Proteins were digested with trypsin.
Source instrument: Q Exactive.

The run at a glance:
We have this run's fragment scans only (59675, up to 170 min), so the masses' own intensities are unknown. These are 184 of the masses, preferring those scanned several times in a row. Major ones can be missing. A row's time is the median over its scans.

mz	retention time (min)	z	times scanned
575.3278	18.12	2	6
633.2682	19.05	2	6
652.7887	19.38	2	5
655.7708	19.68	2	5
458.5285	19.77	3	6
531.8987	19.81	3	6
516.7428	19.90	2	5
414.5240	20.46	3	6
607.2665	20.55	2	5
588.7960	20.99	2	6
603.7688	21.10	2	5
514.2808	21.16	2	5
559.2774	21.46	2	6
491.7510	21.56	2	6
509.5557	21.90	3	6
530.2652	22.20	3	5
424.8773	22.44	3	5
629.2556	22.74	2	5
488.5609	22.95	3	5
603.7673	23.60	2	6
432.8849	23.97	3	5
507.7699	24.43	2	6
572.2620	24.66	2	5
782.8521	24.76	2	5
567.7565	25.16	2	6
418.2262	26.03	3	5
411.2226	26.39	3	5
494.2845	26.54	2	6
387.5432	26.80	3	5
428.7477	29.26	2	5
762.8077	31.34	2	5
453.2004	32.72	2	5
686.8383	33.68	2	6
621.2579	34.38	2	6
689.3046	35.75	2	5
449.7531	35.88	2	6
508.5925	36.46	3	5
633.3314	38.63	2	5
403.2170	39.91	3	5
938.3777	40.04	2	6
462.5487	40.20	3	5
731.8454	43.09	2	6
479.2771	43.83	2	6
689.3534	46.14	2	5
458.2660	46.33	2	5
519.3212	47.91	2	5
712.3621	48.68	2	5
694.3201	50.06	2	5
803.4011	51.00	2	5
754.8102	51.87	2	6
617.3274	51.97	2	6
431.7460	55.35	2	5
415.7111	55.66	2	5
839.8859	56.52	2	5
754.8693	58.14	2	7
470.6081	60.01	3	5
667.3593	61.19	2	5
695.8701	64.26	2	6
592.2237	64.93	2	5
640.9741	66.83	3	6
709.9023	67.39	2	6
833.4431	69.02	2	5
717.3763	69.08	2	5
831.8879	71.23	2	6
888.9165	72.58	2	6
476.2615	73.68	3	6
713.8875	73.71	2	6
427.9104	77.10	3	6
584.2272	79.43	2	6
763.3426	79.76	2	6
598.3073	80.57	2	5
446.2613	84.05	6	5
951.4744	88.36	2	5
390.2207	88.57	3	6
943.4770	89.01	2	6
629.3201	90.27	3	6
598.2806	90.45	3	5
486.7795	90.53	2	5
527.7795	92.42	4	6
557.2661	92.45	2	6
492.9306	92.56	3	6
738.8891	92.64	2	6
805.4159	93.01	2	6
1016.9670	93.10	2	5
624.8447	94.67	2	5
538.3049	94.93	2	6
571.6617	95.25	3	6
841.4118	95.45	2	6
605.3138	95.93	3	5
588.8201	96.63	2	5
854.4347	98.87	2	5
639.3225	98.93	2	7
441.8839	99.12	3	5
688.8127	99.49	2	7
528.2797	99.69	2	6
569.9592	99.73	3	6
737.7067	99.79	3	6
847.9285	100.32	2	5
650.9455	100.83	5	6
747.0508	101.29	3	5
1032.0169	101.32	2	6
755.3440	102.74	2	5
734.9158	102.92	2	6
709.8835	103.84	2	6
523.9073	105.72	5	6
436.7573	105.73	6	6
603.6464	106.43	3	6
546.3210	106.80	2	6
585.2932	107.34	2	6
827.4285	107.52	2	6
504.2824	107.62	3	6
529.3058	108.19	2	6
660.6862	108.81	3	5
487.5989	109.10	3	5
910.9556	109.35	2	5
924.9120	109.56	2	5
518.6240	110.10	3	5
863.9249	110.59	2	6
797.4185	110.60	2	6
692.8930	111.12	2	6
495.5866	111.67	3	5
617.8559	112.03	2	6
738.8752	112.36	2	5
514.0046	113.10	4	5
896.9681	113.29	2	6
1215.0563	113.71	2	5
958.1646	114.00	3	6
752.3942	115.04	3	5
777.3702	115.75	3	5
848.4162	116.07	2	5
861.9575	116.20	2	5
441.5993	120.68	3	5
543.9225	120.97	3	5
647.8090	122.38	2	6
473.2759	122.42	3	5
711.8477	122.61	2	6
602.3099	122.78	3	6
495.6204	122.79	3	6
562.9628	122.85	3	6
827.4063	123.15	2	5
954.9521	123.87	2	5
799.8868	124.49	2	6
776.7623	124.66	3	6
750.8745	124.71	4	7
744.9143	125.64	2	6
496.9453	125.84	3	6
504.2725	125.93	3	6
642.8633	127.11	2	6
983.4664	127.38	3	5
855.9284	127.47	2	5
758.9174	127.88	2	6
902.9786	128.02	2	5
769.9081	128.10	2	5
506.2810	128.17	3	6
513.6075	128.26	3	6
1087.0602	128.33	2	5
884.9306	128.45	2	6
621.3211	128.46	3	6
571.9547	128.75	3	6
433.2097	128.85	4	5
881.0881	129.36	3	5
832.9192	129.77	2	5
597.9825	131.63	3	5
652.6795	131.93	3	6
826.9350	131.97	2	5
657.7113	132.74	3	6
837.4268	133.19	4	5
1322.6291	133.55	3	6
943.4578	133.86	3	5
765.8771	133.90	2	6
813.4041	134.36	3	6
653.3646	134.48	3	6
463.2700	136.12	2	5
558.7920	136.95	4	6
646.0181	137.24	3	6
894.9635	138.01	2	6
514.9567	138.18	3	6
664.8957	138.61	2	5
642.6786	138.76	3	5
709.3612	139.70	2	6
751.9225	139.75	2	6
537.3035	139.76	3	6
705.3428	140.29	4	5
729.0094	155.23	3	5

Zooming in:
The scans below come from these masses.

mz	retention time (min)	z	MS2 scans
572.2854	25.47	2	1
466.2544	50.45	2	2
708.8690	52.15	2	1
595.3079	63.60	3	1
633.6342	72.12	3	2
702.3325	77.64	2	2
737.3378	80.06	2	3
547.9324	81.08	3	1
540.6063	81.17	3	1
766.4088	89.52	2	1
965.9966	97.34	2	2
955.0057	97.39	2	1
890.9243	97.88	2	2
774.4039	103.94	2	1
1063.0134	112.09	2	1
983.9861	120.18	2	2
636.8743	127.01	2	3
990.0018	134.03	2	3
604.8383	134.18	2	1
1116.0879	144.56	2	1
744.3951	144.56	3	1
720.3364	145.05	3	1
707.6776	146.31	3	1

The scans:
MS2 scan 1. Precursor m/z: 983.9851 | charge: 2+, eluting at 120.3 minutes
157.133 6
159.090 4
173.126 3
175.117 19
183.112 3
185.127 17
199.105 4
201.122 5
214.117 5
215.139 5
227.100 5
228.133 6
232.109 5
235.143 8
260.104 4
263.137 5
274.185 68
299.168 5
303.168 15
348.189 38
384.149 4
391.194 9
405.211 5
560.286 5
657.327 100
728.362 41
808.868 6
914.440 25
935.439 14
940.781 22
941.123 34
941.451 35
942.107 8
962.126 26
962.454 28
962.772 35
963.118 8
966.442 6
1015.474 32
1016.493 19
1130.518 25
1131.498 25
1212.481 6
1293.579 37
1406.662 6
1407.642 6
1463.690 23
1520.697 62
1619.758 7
Identified fragments: y1 +R at 175.12 | y2 +V at 274.19 | y7 at 657.33 | y8 +A at 728.36 | y9 +W at 914.44 | y11 +DT at 1130.52 | y12 +Y at 1293.58 | y13 +L at 1406.66 | y14 +G at 1463.69 | y15 +G at 1520.70 | y16 +V at 1619.76 | b2 +AL at 185.13 | b3 +Y at 348.19 | a2 at 157.13 | internal VGG at 214.12 | internal GGL at 228.13 | internal YV-CO at 235.14 | internal YV at 263.14 | internal PGGGD at 384.15 | internal GGLY at 391.19 | immonium W at 159.09
Proposed sequence: ALYVGGLYDTWAPGGGDVR
How sure: 0.75
Alternative assignments: AIYVGGLYDTWAPGGGDVR 0.25
The I/L forms fit the peaks equally well.

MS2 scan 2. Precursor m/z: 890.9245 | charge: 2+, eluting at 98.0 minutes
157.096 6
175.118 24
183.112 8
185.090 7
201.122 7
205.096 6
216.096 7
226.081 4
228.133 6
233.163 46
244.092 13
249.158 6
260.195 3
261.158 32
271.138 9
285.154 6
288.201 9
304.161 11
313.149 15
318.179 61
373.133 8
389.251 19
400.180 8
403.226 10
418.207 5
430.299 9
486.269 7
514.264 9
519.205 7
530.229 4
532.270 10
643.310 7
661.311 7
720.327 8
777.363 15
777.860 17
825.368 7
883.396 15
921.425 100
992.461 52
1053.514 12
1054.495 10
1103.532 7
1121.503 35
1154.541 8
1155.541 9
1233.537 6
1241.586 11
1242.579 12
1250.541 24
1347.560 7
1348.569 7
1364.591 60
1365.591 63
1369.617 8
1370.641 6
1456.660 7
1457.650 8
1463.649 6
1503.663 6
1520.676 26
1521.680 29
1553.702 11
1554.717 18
Identified fragments: y1 +R at 175.12 | y2 +L at 288.20 | y6 at 720.33 | y7 +Y at 883.40 | y9 +GI at 1053.51 | y10 +T at 1154.54 | y11 +S at 1241.59 | y13 +GA at 1369.62 | y14 +S at 1456.66 | y15 +P at 1553.70 | y15^2 at 777.36 | b3 +GAV at 228.13 | b15 at 1364.59 | y15^2 M+1 at 777.86 | y10 M+1 at 1155.54 | y11 M+1 at 1242.58 | b15 M+1 at 1365.59 | y15 M+1 at 1554.72
Proposed sequence: GAVPSGASTGIYEACELR
How sure: 0.99

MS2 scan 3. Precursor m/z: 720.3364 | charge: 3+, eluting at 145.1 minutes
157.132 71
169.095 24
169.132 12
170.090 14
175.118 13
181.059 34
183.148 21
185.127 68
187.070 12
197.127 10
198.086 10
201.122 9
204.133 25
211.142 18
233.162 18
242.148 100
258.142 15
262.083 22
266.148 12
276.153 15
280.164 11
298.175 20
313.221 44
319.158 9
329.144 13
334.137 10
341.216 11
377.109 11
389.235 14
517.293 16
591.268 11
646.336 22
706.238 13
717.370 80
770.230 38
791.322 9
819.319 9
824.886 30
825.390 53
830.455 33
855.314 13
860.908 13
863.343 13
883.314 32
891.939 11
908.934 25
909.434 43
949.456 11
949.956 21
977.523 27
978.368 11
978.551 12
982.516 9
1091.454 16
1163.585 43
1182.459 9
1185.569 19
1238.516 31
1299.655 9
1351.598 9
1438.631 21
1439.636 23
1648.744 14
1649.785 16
Identified fragments: y2 +EK at 276.15 | y3 +L at 389.24 | y4 +Q at 517.29 | y5 +E at 646.34 | y6 +A at 717.37 | y7 +I at 830.46 | y8 +F at 977.52 | y10 +GE at 1163.59 | y16^2 at 891.94 | y17^2 +D at 949.46 | b2 +NM[Oxidation] at 262.08 | b3 +D at 377.11 | b7 at 770.23 | b8 +L at 883.31 | b11 +IGE at 1182.46 | y2-H2O at 258.14 | b2-CH4SO at 198.09 | b7-CH4SO at 706.24 | b8-CH4SO at 819.32 | a8 at 855.31 | internal AEQ at 329.14 | internal GEF at 334.14 | internal NLI at 341.22 | y17^2 M+1 at 949.96
Proposed sequence: NM[Oxidation]DADANLIGEFIAEQLEK with a sodium ion in place of a proton (+21.982 Da) (unlocalised)
How sure: 0.90

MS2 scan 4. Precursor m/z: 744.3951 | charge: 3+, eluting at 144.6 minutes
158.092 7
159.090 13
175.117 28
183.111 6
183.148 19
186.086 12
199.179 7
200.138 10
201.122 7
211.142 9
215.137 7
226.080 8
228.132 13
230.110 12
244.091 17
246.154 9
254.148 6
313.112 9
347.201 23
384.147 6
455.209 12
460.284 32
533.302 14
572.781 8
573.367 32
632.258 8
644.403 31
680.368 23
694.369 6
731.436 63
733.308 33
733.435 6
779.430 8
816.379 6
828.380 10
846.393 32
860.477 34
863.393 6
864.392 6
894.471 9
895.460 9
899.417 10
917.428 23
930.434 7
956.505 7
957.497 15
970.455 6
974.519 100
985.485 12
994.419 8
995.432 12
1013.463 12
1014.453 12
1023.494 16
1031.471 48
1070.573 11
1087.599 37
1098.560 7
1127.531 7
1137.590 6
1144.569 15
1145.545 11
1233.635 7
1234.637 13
Identified fragments: y1 +R at 175.12 | y2 +A at 246.15 | y3 +T at 347.20 | y4 +L at 460.28 | y5 +I at 573.37 | y6 +A at 644.40 | y7 +S at 731.44 | y8 +E at 860.48 | y9 +N at 974.52 | y10 +L at 1087.60 | b8 at 733.31 | b9 +L at 846.39 | b10 +A at 917.43 | b11 +N at 1031.47 | y1-NH3 at 158.09 | y9-H2O at 956.51 | y9-NH3 at 957.50 | y10-NH3 at 1070.57 | b9-H2O at 828.38 | b10-H2O at 899.42 | b11-H2O at 1013.46 | b11-NH3 at 1014.45 | b12-NH3 at 1127.53 | a3 at 228.13 | internal AN at 186.09 | internal LT at 215.14 | internal NE-H2O at 226.08 | internal NE at 244.09
Proposed sequence: TPGFSGADLANLLNESAILTAR
How sure: 0.99

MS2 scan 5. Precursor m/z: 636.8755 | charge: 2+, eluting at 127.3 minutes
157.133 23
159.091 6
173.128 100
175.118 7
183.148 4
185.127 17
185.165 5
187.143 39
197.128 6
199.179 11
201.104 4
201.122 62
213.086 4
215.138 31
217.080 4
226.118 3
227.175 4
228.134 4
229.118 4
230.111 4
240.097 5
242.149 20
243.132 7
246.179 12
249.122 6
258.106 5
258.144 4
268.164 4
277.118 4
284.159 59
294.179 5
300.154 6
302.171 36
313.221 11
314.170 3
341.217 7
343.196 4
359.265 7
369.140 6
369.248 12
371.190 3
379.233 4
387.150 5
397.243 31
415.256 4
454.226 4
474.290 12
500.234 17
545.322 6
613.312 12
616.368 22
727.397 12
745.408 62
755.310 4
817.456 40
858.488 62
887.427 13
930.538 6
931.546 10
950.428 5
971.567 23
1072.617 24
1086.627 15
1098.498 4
Identified fragments: y2 +VK at 246.18 | y3 +L at 359.27 | y4 +D at 474.29 | y5 +A at 545.32 | y6 +A at 616.37 | y7 +E at 745.41 | y8 +L at 858.49 | y9 +L at 971.57 | y10 +T at 1072.62 | b2 +SL at 201.12 | b3 +T at 302.17 | b4 +L at 415.26 | y7-H2O at 727.40 | b3-H2O at 284.16 | b4-H2O at 397.24 | a2 at 173.13 | internal LT-CO at 187.14 | internal LT-H2O at 197.13 | internal LL-CO at 199.18 | internal LT at 215.14 | internal LL at 227.18 | internal DL at 229.12 | internal LE at 243.13 | internal AAD at 258.11 | internal ADL at 300.15 | internal LEA at 314.17 | internal AADL at 371.19 | internal EAAD at 387.15
Proposed sequence: SLTLLEAADLVK
How sure: 0.99
Likely interfering peptide: ALGVLPMLTISR (2+), giving y1 at 175.12 | b2 at 185.13 | b3 at 242.15 | b4 at 341.22 | y7 at 817.46 | y8 at 930.54 | y10 at 1086.63

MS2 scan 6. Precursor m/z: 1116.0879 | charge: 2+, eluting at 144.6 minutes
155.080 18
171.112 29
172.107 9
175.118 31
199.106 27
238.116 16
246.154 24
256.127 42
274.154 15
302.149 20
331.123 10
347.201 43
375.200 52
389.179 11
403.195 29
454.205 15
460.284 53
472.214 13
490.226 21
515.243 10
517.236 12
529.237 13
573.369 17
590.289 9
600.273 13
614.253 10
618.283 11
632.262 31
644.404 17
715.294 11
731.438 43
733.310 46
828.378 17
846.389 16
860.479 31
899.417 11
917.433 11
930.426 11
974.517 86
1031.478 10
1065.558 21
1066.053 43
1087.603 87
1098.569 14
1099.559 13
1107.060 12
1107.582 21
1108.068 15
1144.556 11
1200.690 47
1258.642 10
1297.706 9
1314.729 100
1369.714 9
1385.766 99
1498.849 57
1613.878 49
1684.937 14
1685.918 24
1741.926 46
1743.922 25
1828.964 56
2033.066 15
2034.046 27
Same neutral mass as scan 4, in a different charge state and at about the same time. Recurring here: that scan's y3, y4, y5, y6, y7, y8, y9 and y10.
Identified fragments: y1 +R at 175.12 | y2 +A at 246.15 | y3 +T at 347.20 | y4 +L at 460.28 | y5 +I at 573.37 | y6 +A at 644.40 | y7 +S at 731.44 | y8 +E at 860.48 | y9 +N at 974.52 | y10 +L at 1087.60 | y11 +L at 1200.69 | y12 +N at 1314.73 | y13 +A at 1385.77 | y14 +L at 1498.85 | y15 +D at 1613.88 | y17 +GA at 1741.93 | y18 +S at 1828.96 | y20 +GF at 2033.07 | y21^2 +P at 1065.56 | b2 +TP at 199.11 | b3 +G at 256.13 | b4 +F at 403.20 | b5 +S at 490.23 | b7 +GA at 618.28 | b8 +D at 733.31 | b9 +L at 846.39 | b10 +A at 917.43 | b11 +N at 1031.48 | b12 +L at 1144.56 | y12-NH3 at 1297.71 | b3-H2O at 238.12 | b5-H2O at 472.21 | b6-H2O at 529.24 | b7-H2O at 600.27 | b8-H2O at 715.29 | b9-H2O at 828.38 | b10-H2O at 899.42 | a2 at 171.11 | a4 at 375.20 | a7 at 590.29 | internal PG at 155.08 | internal PGF at 302.15 | internal NES at 331.12 | internal PGFS at 389.18 | internal PGFSGA at 517.24 | y21^2 M+1 at 1066.05
Proposed sequence: TPGFSGADLANLLNESAILTAR
How sure: 0.99

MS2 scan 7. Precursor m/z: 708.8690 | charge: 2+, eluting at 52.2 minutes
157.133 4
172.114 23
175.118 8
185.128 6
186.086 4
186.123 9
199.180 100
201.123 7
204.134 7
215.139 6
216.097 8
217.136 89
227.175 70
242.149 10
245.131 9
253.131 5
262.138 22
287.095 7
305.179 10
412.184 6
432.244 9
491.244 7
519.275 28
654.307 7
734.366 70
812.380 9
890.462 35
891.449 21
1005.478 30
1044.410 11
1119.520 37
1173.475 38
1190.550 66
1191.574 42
Identified fragments: y2 +DK at 262.14 | y4 +GI at 432.24 | y5 +S at 519.28 | y7 +SQ at 734.37 | y9 +GV at 890.46 | y10 +D at 1005.48 | y11 +N at 1119.52 | y12 +A at 1190.55 | b2 +IL at 227.18 | a2 at 199.18 | internal LA-CO at 157.13 | internal LA at 185.13 | internal AN at 186.09 | internal SQ at 216.10 | internal NDG at 287.10
Proposed sequence: ILANDGVSQSGIDK
How sure: 0.99

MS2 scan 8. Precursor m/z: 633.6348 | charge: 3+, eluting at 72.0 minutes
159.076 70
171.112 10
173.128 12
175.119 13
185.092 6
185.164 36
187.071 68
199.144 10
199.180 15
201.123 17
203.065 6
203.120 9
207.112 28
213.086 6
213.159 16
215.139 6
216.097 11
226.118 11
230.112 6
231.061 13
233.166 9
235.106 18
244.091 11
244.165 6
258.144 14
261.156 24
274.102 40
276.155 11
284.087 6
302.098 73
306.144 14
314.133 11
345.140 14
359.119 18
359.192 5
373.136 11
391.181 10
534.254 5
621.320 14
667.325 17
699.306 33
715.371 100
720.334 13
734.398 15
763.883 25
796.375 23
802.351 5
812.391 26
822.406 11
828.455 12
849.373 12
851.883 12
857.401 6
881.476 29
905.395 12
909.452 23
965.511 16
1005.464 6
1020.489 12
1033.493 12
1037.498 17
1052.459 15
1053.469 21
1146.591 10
Identified fragments: none made
Proposed sequence: unknown

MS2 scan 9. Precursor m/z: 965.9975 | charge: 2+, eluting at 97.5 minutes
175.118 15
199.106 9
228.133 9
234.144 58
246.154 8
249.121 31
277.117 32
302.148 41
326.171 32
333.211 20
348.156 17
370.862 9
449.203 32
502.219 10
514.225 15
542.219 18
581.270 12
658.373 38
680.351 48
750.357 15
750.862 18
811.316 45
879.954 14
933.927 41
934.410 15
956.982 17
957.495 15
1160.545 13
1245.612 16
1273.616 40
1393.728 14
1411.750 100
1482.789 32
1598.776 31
Identified fragments: y2 +SK at 234.14 | y3 +V at 333.21 | y6 +PEV at 658.37 | y13 at 1411.75 | y14 +A at 1482.79 | y16^2 +FE at 879.95 | b4 at 449.20 | b8 at 811.32 | b11 +HVI at 1160.55 | b12 +L at 1273.62 | b14^2 +PE at 750.36 | b15 +V at 1598.78 | y13-H2O at 1393.73 | b3-H2O at 302.15 | a12 at 1245.61 | p-H2O^2 at 956.98 | internal TF at 249.12 | internal FE at 277.12 | internal PEV at 326.17 | internal FEA at 348.16 | b14^2 M+1 at 750.86
Proposed sequence: ATFEAPGDHVILPEVVSK, carrying a sodium ion in place of a proton (+21.982 Da) at an undetermined site
How sure: 0.90

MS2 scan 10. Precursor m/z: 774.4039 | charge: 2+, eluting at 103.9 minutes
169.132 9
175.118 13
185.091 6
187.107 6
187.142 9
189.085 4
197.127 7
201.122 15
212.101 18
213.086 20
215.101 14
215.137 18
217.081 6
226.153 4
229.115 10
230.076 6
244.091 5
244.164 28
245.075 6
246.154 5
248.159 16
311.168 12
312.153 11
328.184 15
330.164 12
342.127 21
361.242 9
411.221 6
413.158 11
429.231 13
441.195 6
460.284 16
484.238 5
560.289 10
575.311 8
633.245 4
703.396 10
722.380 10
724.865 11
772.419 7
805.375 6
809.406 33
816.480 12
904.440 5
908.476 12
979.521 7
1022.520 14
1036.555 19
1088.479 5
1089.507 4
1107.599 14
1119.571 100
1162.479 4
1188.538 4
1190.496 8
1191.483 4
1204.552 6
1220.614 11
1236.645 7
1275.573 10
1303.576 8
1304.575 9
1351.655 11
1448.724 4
Identified fragments: y2 +TK at 248.16 | y3 +L at 361.24 | y6 +NEV at 703.40 | y7 +I at 816.48 | y8 +Y at 979.52 | y9 +G at 1036.56 | y10 +A at 1107.60 | y11 +E at 1236.65 | y12 +D at 1351.66 | y13 +P at 1448.72 | y13^2 at 724.87 | b2 +VP at 197.13 | b3 +D at 312.15 | b4 +E at 441.20 | b10 at 1088.48 | a2 at 169.13 | internal PDE at 342.13 | internal PDEAGY at 633.25
Proposed sequence: VPDEAGYINEVLTK
How sure: 0.99

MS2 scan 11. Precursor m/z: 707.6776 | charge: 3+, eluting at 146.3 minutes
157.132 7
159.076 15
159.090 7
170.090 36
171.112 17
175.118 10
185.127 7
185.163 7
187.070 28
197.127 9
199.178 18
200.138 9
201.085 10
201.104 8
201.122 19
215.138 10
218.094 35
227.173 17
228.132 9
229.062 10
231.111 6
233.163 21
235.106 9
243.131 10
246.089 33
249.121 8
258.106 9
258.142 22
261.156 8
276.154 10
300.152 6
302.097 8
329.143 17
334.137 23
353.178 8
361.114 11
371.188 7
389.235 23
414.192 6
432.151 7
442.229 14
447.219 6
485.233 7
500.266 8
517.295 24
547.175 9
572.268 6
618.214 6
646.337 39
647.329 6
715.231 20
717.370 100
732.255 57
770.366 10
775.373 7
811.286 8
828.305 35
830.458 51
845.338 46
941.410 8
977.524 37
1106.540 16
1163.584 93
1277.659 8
Relative to scan 3, this peptide measures about 37.98 Da lighter. The peaks in common include that scan's y2, y3, y4, y5, y6, y7, y8 and y10. Shifted by that mass: scan 3's b7 to 732.26, b8 to 845.34.
Identified fragments: y2 +EK at 276.15 | y3 +L at 389.24 | y4 +Q at 517.30 | y5 +E at 646.34 | y6 +A at 717.37 | y7 +I at 830.46 | y8 +F at 977.52 | y10 +GE at 1163.58 | b2 +NM at 246.09 | b3 +D at 361.11 | b4 +A at 432.15 | b5 +D at 547.18 | b6 +A at 618.21 | b7 +N at 732.26 | b8 +L at 845.34 | y2-H2O at 258.14 | y4-NH3 at 500.27 | b2-NH3 at 229.06 | b7-NH3 at 715.23 | b8-NH3 at 828.31 | a2 at 218.09 | internal IA-CO at 157.13 | internal DA-CO at 159.08 | internal IG at 171.11 | internal IA at 185.13 | internal DA at 187.07 | internal LI-CO at 199.18 | internal NL-CO at 200.14 | internal AE at 201.09 | internal LE-CO at 215.14 | internal LI at 227.17 | internal NL at 228.13 | internal FI-CO at 233.16 | internal LE at 243.13 | internal EQ at 258.11 | internal FI at 261.16 | internal IGE at 300.15 | internal DAD at 302.10 | internal AEQ at 329.14 | internal GEF at 334.14 | internal EQL-H2O at 353.18 | internal EQL at 371.19 | internal DANL at 414.19 | internal IAEQ at 442.23 | internal IGEF at 447.22
Proposed sequence: NMDADANLIGEFIAEQLEK
How sure: 0.99

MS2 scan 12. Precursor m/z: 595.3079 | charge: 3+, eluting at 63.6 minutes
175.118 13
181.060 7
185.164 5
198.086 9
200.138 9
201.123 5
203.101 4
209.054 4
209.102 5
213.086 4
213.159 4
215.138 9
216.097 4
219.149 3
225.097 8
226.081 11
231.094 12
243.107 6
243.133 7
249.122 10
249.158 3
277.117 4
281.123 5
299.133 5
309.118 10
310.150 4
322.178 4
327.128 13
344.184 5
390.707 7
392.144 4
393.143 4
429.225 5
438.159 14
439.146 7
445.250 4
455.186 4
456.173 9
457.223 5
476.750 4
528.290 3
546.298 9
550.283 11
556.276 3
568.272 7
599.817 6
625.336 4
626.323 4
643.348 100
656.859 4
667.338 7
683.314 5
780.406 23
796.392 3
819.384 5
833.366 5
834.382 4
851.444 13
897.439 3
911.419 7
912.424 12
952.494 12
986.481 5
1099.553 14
Identified fragments: y1 +R at 175.12 | y4 +QAA at 445.25 | y5 +T at 546.30 | y6 +P at 643.35 | y6^2 at 322.18 | y7 +H at 780.41 | y7^2 at 390.71 | y8 +A at 851.44 | y9 +T at 952.49 | y9^2 at 476.75 | y10 +F at 1099.55 | y10^2 at 550.28 | y11^2 +V at 599.82 | b2 +QN at 243.11 | y5-H2O at 528.29 | y6-H2O at 625.34 | y6-NH3 at 626.32 | b2-H2O at 225.10 | b2-NH3 at 226.08 | b3-NH3 at 327.13 | b4-H2O at 455.19 | b4-NH3 at 456.17 | b5-H2O at 568.27 | b6-H2O at 667.34 | b9-H2O at 986.48 | b15-H2O^2 at 796.39 | internal LV-CO at 185.16 | internal NT-H2O at 198.09 | internal AH at 209.10 | internal LV at 213.16 | internal EL-CO at 215.14 | internal NT at 216.10 | internal EL at 243.13 | internal FT at 249.12 | internal TAH at 310.15
Proposed sequence: QNTELVFTAHPTQAAR
How sure: 0.99

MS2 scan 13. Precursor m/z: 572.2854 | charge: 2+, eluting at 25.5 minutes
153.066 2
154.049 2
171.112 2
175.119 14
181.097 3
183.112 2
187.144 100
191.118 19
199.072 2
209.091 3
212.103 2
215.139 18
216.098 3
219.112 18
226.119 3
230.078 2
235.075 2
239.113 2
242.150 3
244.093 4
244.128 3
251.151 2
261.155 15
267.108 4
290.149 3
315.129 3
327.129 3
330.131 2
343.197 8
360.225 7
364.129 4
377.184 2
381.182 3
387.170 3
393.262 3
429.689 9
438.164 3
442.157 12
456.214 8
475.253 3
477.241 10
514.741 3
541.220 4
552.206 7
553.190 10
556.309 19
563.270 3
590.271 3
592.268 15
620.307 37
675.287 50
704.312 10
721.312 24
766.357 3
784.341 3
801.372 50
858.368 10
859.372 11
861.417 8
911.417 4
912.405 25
Identified fragments: y2 +NK at 261.16 | y3 +V at 360.23 | y4 +D at 475.25 | y5 +D at 590.27 | y6 +N at 704.31 | y7 +P at 801.37 | b2 +TI at 215.14 | b3 +Q at 343.20 | b7 at 784.34 | y2-NH3 at 244.13 | y8-H2O at 911.42 | y8-NH3 at 912.41 | y8-H2O^2 at 456.21 | a2 at 187.14 | p-H2O^2 at 563.27 | internal PN at 212.10 | internal QP at 226.12 | internal ND at 230.08 | internal IQ at 242.15 | internal PND at 327.13 | internal DDV at 330.13 | internal PNDD at 442.16
Proposed sequence: TIQPNDDVNK
How sure: 0.99

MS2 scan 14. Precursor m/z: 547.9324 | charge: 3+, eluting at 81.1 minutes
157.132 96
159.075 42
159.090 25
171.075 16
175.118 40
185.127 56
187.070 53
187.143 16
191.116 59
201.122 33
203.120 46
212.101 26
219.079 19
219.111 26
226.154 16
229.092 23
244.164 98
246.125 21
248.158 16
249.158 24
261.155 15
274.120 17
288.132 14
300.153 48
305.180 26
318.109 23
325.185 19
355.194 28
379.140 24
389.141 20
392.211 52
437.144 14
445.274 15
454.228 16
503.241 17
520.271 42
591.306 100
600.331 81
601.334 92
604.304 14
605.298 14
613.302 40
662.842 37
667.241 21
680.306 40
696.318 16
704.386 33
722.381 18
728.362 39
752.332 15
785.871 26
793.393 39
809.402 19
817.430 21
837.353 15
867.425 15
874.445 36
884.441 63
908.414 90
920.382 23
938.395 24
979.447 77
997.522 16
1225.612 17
Identified fragments: none made
Proposed sequence: none found

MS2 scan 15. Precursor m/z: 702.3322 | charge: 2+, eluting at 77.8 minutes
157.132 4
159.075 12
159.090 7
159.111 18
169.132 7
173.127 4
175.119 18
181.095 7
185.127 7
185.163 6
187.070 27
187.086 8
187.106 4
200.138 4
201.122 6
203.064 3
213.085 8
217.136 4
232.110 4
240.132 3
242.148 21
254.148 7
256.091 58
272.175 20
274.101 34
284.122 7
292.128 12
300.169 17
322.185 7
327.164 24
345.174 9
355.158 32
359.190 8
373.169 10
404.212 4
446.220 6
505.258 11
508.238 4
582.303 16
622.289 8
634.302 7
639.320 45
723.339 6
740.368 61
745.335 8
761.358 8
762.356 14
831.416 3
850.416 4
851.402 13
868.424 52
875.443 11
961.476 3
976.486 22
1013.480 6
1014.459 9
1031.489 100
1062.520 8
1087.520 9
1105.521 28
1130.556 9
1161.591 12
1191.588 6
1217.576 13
Identified fragments: y1 +R at 175.12 | y2 +F at 322.19 | y4 +PY at 582.30 | y5 +G at 639.32 | y6 +T at 740.37 | y7 +Q at 868.42 | y8 +Y at 1031.49 | y9 +V at 1130.56 | y10 +S at 1217.58 | b2 +AD at 187.07 | b3 +S at 274.10 | b4 +V at 373.17 | y5-NH3 at 622.29 | y6-NH3 at 723.34 | y7-H2O at 850.42 | y7-NH3 at 851.40 | y8-H2O at 1013.48 | y8-NH3 at 1014.46 | b3-H2O at 256.09 | b4-H2O at 355.16 | a2 at 159.08 | a4 at 345.17 | internal SV-CO at 159.11 | internal SV at 187.11 | internal DS at 203.06 | internal YQ at 292.13
Proposed sequence: ADSVYQTGPYFR
How sure: 0.99

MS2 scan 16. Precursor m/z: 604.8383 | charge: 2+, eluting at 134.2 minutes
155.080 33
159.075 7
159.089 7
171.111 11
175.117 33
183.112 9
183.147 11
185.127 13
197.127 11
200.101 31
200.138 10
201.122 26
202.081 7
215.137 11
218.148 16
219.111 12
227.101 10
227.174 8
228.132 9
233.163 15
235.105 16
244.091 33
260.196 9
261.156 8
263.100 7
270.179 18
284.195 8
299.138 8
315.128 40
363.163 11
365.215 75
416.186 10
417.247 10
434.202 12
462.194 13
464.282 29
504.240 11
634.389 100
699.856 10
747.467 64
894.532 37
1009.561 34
Identified fragments: none made
Proposed sequence: no confident match

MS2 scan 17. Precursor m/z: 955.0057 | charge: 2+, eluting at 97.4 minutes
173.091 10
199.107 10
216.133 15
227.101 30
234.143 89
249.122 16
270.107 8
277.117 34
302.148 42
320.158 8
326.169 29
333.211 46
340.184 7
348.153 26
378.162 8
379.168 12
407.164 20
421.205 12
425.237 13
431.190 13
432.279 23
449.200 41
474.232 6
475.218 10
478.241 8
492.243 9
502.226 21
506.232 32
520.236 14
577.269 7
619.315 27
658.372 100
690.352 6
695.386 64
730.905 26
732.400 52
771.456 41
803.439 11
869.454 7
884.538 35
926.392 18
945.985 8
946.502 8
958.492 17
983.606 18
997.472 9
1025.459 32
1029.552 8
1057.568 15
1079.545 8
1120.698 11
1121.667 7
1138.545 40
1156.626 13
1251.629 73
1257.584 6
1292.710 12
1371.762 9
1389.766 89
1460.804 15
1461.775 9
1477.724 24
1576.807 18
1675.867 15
Compared with scan 9, the neutral mass is about 21.98 Da lighter. The peaks in common include that scan's b4, y2, y3 and y6. Moved by the same mass: that scan's b11 to 1138.55, b12 to 1251.63, y13 to 1389.77, y14 to 1460.80.
Identified fragments: y2 +SK at 234.14 | y3 +V at 333.21 | y4 +V at 432.28 | y6 +PE at 658.37 | y7 +L at 771.46 | y8 +I at 884.54 | y9 +V at 983.61 | y12 +GDH at 1292.71 | y13 +P at 1389.77 | y13^2 at 695.39 | y14 +A at 1460.80 | y14^2 at 730.91 | b2 +AT at 173.09 | b3 +F at 320.16 | b4 +E at 449.20 | b5 +A at 520.24 | b9 at 926.39 | b10 +V at 1025.46 | b11 +I at 1138.55 | b12 +L at 1251.63 | b14 +PE at 1477.72 | b16 +VV at 1675.87 | y2-H2O at 216.13 | y13-H2O at 1371.76 | b3-H2O at 302.15 | b4-H2O at 431.19 | b5-H2O at 502.23 | a4 at 421.21 | a5 at 492.24 | a10 at 997.47 | internal PE-CO at 199.11 | internal PE at 227.10 | internal TF at 249.12 | internal PGD at 270.11 | internal FE at 277.12 | internal PEV at 326.17 | internal LPE at 340.18 | internal FEA at 348.15 | internal TFE at 378.16 | internal PGDH at 407.16 | internal PEVV at 425.24 | internal PGDHV at 506.23 | internal PGDHVI at 619.32
Proposed sequence: ATFEAPGDHVILPEVVSK
How sure: 0.99

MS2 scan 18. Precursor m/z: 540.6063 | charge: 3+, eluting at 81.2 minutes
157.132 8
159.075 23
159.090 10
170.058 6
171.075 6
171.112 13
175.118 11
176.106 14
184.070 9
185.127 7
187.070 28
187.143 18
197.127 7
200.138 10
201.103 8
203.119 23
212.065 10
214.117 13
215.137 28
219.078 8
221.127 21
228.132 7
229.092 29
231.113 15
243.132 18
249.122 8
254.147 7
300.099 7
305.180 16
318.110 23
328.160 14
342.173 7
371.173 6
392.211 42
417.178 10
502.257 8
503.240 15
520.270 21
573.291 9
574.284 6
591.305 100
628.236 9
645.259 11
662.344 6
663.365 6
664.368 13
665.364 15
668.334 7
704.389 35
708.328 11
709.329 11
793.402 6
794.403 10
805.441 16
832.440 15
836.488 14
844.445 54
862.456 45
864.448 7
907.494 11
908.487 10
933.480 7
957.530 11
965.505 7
Identified fragments: y3 +GTK at 305.18 | y4 +S at 392.21 | y5 +Q at 520.27 | y6 +A at 591.31 | y7 +I at 704.39 | y8 +T at 805.44 | y9 +G at 862.46 | b2 +AD at 187.07 | b3 +M at 318.11 | b4 +V at 417.18 | b6 +NN at 645.26 | y5-H2O at 502.26 | y5-NH3 at 503.24 | y6-H2O at 573.29 | y6-NH3 at 574.28 | y9-H2O at 844.45 | y10-H2O at 957.53 | b3-H2O at 300.10 | b6-NH3 at 628.24 | a2 at 159.08 | internal IA-CO at 157.13 | internal LG at 171.11 | internal IA at 185.13 | internal TI-CO at 187.14 | internal TI-H2O at 197.13 | internal NL-CO at 200.14 | internal MV-CO at 203.12 | internal VN at 214.12 | internal TI at 215.14 | internal NL at 228.13 | internal NN at 229.09 | internal MV at 231.11 | internal VNN at 328.16 | internal NNL at 342.17
Proposed sequence: ADMVNNLGTIAQSGTK
How sure: 0.99

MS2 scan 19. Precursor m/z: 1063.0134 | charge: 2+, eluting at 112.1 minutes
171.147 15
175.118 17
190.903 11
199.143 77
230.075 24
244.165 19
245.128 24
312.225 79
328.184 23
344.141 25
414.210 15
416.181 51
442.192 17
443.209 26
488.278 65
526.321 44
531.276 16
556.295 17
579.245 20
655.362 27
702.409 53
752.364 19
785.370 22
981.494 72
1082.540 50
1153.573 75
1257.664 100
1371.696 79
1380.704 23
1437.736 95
Identified fragments: y1 +R at 175.12 | y7 at 785.37 | y9 +PV at 981.49 | y10 +T at 1082.54 | y11 +A at 1153.57 | y13 +NL at 1380.70 | y14 +G at 1437.74 | b2 +ND at 230.08
Proposed sequence: NDDPFVGNLATPVSTSSFTR
How sure: 0.90

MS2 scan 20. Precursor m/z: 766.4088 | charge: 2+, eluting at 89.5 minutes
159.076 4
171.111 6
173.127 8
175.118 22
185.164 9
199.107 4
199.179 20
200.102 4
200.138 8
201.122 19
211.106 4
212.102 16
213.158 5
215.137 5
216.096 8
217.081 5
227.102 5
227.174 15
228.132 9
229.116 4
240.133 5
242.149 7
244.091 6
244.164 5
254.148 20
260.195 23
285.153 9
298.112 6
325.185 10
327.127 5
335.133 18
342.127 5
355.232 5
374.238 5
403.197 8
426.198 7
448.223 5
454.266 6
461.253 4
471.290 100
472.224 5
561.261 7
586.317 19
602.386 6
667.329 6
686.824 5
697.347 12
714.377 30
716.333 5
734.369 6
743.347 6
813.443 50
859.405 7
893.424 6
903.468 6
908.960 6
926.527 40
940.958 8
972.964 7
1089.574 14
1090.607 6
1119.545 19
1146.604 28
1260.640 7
Identified fragments: y2 +LK at 260.20 | y3 +N at 374.24 | y4 +P at 471.29 | y5 +D at 586.32 | y6 +Q at 714.38 | y7 +V at 813.44 | y8 +L at 926.53 | y10 +GY at 1146.60 | y11 +N at 1260.64 | b2 +AS at 159.08 | y4-NH3 at 454.27 | y6-NH3 at 697.35 | b3-H2O at 254.15 | b5-NH3 at 426.20 | a3 at 244.16 | internal SL-CO at 173.13 | internal LV-CO at 185.16 | internal LN-CO at 200.14 | internal SL at 201.12 | internal PN at 212.10 | internal LV at 213.16 | internal QD-CO at 216.10 | internal LN at 228.13 | internal QD at 244.09 | internal LNG at 285.15 | internal PNL at 325.19 | internal DPN at 327.13 | internal NGY at 335.13
Proposed sequence: ASLNGYLVQDPNLK
How sure: 0.99

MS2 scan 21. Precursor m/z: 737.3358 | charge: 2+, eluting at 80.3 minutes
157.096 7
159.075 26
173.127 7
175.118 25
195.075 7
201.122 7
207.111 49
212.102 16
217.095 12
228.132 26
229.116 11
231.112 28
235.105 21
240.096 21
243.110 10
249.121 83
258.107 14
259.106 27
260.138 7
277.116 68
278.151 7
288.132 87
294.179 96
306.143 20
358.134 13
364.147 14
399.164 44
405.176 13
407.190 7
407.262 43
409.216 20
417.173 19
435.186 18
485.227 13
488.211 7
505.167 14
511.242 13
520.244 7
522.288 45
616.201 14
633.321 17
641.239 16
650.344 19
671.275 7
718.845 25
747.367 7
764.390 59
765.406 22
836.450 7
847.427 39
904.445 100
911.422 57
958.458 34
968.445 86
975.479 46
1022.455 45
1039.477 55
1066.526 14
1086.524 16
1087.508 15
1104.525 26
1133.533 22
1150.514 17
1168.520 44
Identified fragments: y1 +R at 175.12 | y3 +YA at 409.22 | y5 +M[Oxidation]D at 671.28 | y8 +PSI at 968.45 | y9 +A at 1039.48 | y9^2 at 520.24 | b2 +EF at 277.12 | b4 +GT at 435.19 | y8-CH4SO at 904.45 | y9-CH4SO at 975.48 | y9-NH3 at 1022.46 | y9-H2O^2 at 511.24 | b2-H2O at 259.11 | b4-H2O at 417.17 | b5-H2O at 488.21 | a2 at 249.12 | a3 at 306.14 | a4 at 407.19
Proposed sequence: EFGTAPSIM[Oxidation]DYAR
How sure: 0.99

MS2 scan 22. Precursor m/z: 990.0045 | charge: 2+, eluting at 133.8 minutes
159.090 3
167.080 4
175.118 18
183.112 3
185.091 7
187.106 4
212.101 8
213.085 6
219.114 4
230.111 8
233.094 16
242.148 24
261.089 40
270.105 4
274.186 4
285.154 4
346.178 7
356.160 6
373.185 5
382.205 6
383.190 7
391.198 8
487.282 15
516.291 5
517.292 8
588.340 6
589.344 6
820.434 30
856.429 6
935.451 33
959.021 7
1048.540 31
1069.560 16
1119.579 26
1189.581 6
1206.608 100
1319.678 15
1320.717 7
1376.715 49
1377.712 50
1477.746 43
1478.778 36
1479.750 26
Identified fragments: y1 +R at 175.12 | y10 at 1119.58 | y11 +S at 1206.61 | y12 +I at 1319.68 | y13 +G at 1376.72 | y14 +T at 1477.75 | b2 +EM at 261.09 | b11 at 1189.58 | b3-H2O at 356.16 | a2 at 233.09 | a3 at 346.18 | internal QT-H2O at 212.10 | internal QT at 230.11 | internal IQ at 242.15 | y13 M+1 at 1377.71
Proposed sequence: EMIQTGISTIDVMNSIAR
How sure: 0.90

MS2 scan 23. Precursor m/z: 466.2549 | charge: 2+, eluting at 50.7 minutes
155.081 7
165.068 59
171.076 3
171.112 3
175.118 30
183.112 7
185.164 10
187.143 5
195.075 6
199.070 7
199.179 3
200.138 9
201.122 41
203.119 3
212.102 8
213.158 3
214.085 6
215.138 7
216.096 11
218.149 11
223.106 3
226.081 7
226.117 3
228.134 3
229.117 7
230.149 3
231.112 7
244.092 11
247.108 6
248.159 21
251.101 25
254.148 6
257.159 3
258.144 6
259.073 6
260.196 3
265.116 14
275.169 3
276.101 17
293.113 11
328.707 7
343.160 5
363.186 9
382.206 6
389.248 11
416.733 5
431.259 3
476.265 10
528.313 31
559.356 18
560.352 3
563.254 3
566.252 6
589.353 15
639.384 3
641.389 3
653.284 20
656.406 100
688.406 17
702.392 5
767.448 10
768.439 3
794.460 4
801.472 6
Identified fragments: y1 +R at 175.12 | y3 +TL at 389.25 | y5 +GI at 559.36 | y6 +P at 656.41 | y6^2 at 328.71 | b2 +M[Oxidation]Q at 276.10 | y6-NH3 at 639.38 | b2-CH4SO at 212.10 | b2-NH3 at 259.07
Proposed sequence: M[Oxidation]QPGITLR
How sure: 0.50

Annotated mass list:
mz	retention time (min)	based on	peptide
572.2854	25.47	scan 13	TIQPNDDVNK
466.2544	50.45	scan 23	M[Oxidation]QPGITLR (uncertain)
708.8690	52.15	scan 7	ILANDGVSQSGIDK
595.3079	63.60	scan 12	QNTELVFTAHPTQAAR
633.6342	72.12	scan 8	not assigned
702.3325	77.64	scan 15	ADSVYQTGPYFR
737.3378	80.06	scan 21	EFGTAPSIM[Oxidation]DYAR
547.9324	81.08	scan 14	not assigned
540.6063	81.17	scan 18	ADMVNNLGTIAQSGTK
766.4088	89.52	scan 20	ASLNGYLVQDPNLK
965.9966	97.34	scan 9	ATFEAPGDHVILPEVVSK + a sodium ion in place of a proton (+21.982 Da) (site open)
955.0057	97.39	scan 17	ATFEAPGDHVILPEVVSK
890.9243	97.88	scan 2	GAVPSGASTGIYEACELR
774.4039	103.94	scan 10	VPDEAGYINEVLTK
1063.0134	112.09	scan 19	NDDPFVGNLATPVSTSSFTR
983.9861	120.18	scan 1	ALYVGGLYDTWAPGGGDVR (I or L uncertain)
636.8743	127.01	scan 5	SLTLLEAADLVK
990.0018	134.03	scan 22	EMIQTGISTIDVMNSIAR
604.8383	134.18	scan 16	not assigned
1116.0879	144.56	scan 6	TPGFSGADLANLLNESAILTAR
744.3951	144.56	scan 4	TPGFSGADLANLLNESAILTAR
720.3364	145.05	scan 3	NM[Oxidation]DADANLIGEFIAEQLEK plus a sodium ion in place of a proton (+21.982 Da), site not determined
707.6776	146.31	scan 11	NMDADANLIGEFIAEQLEK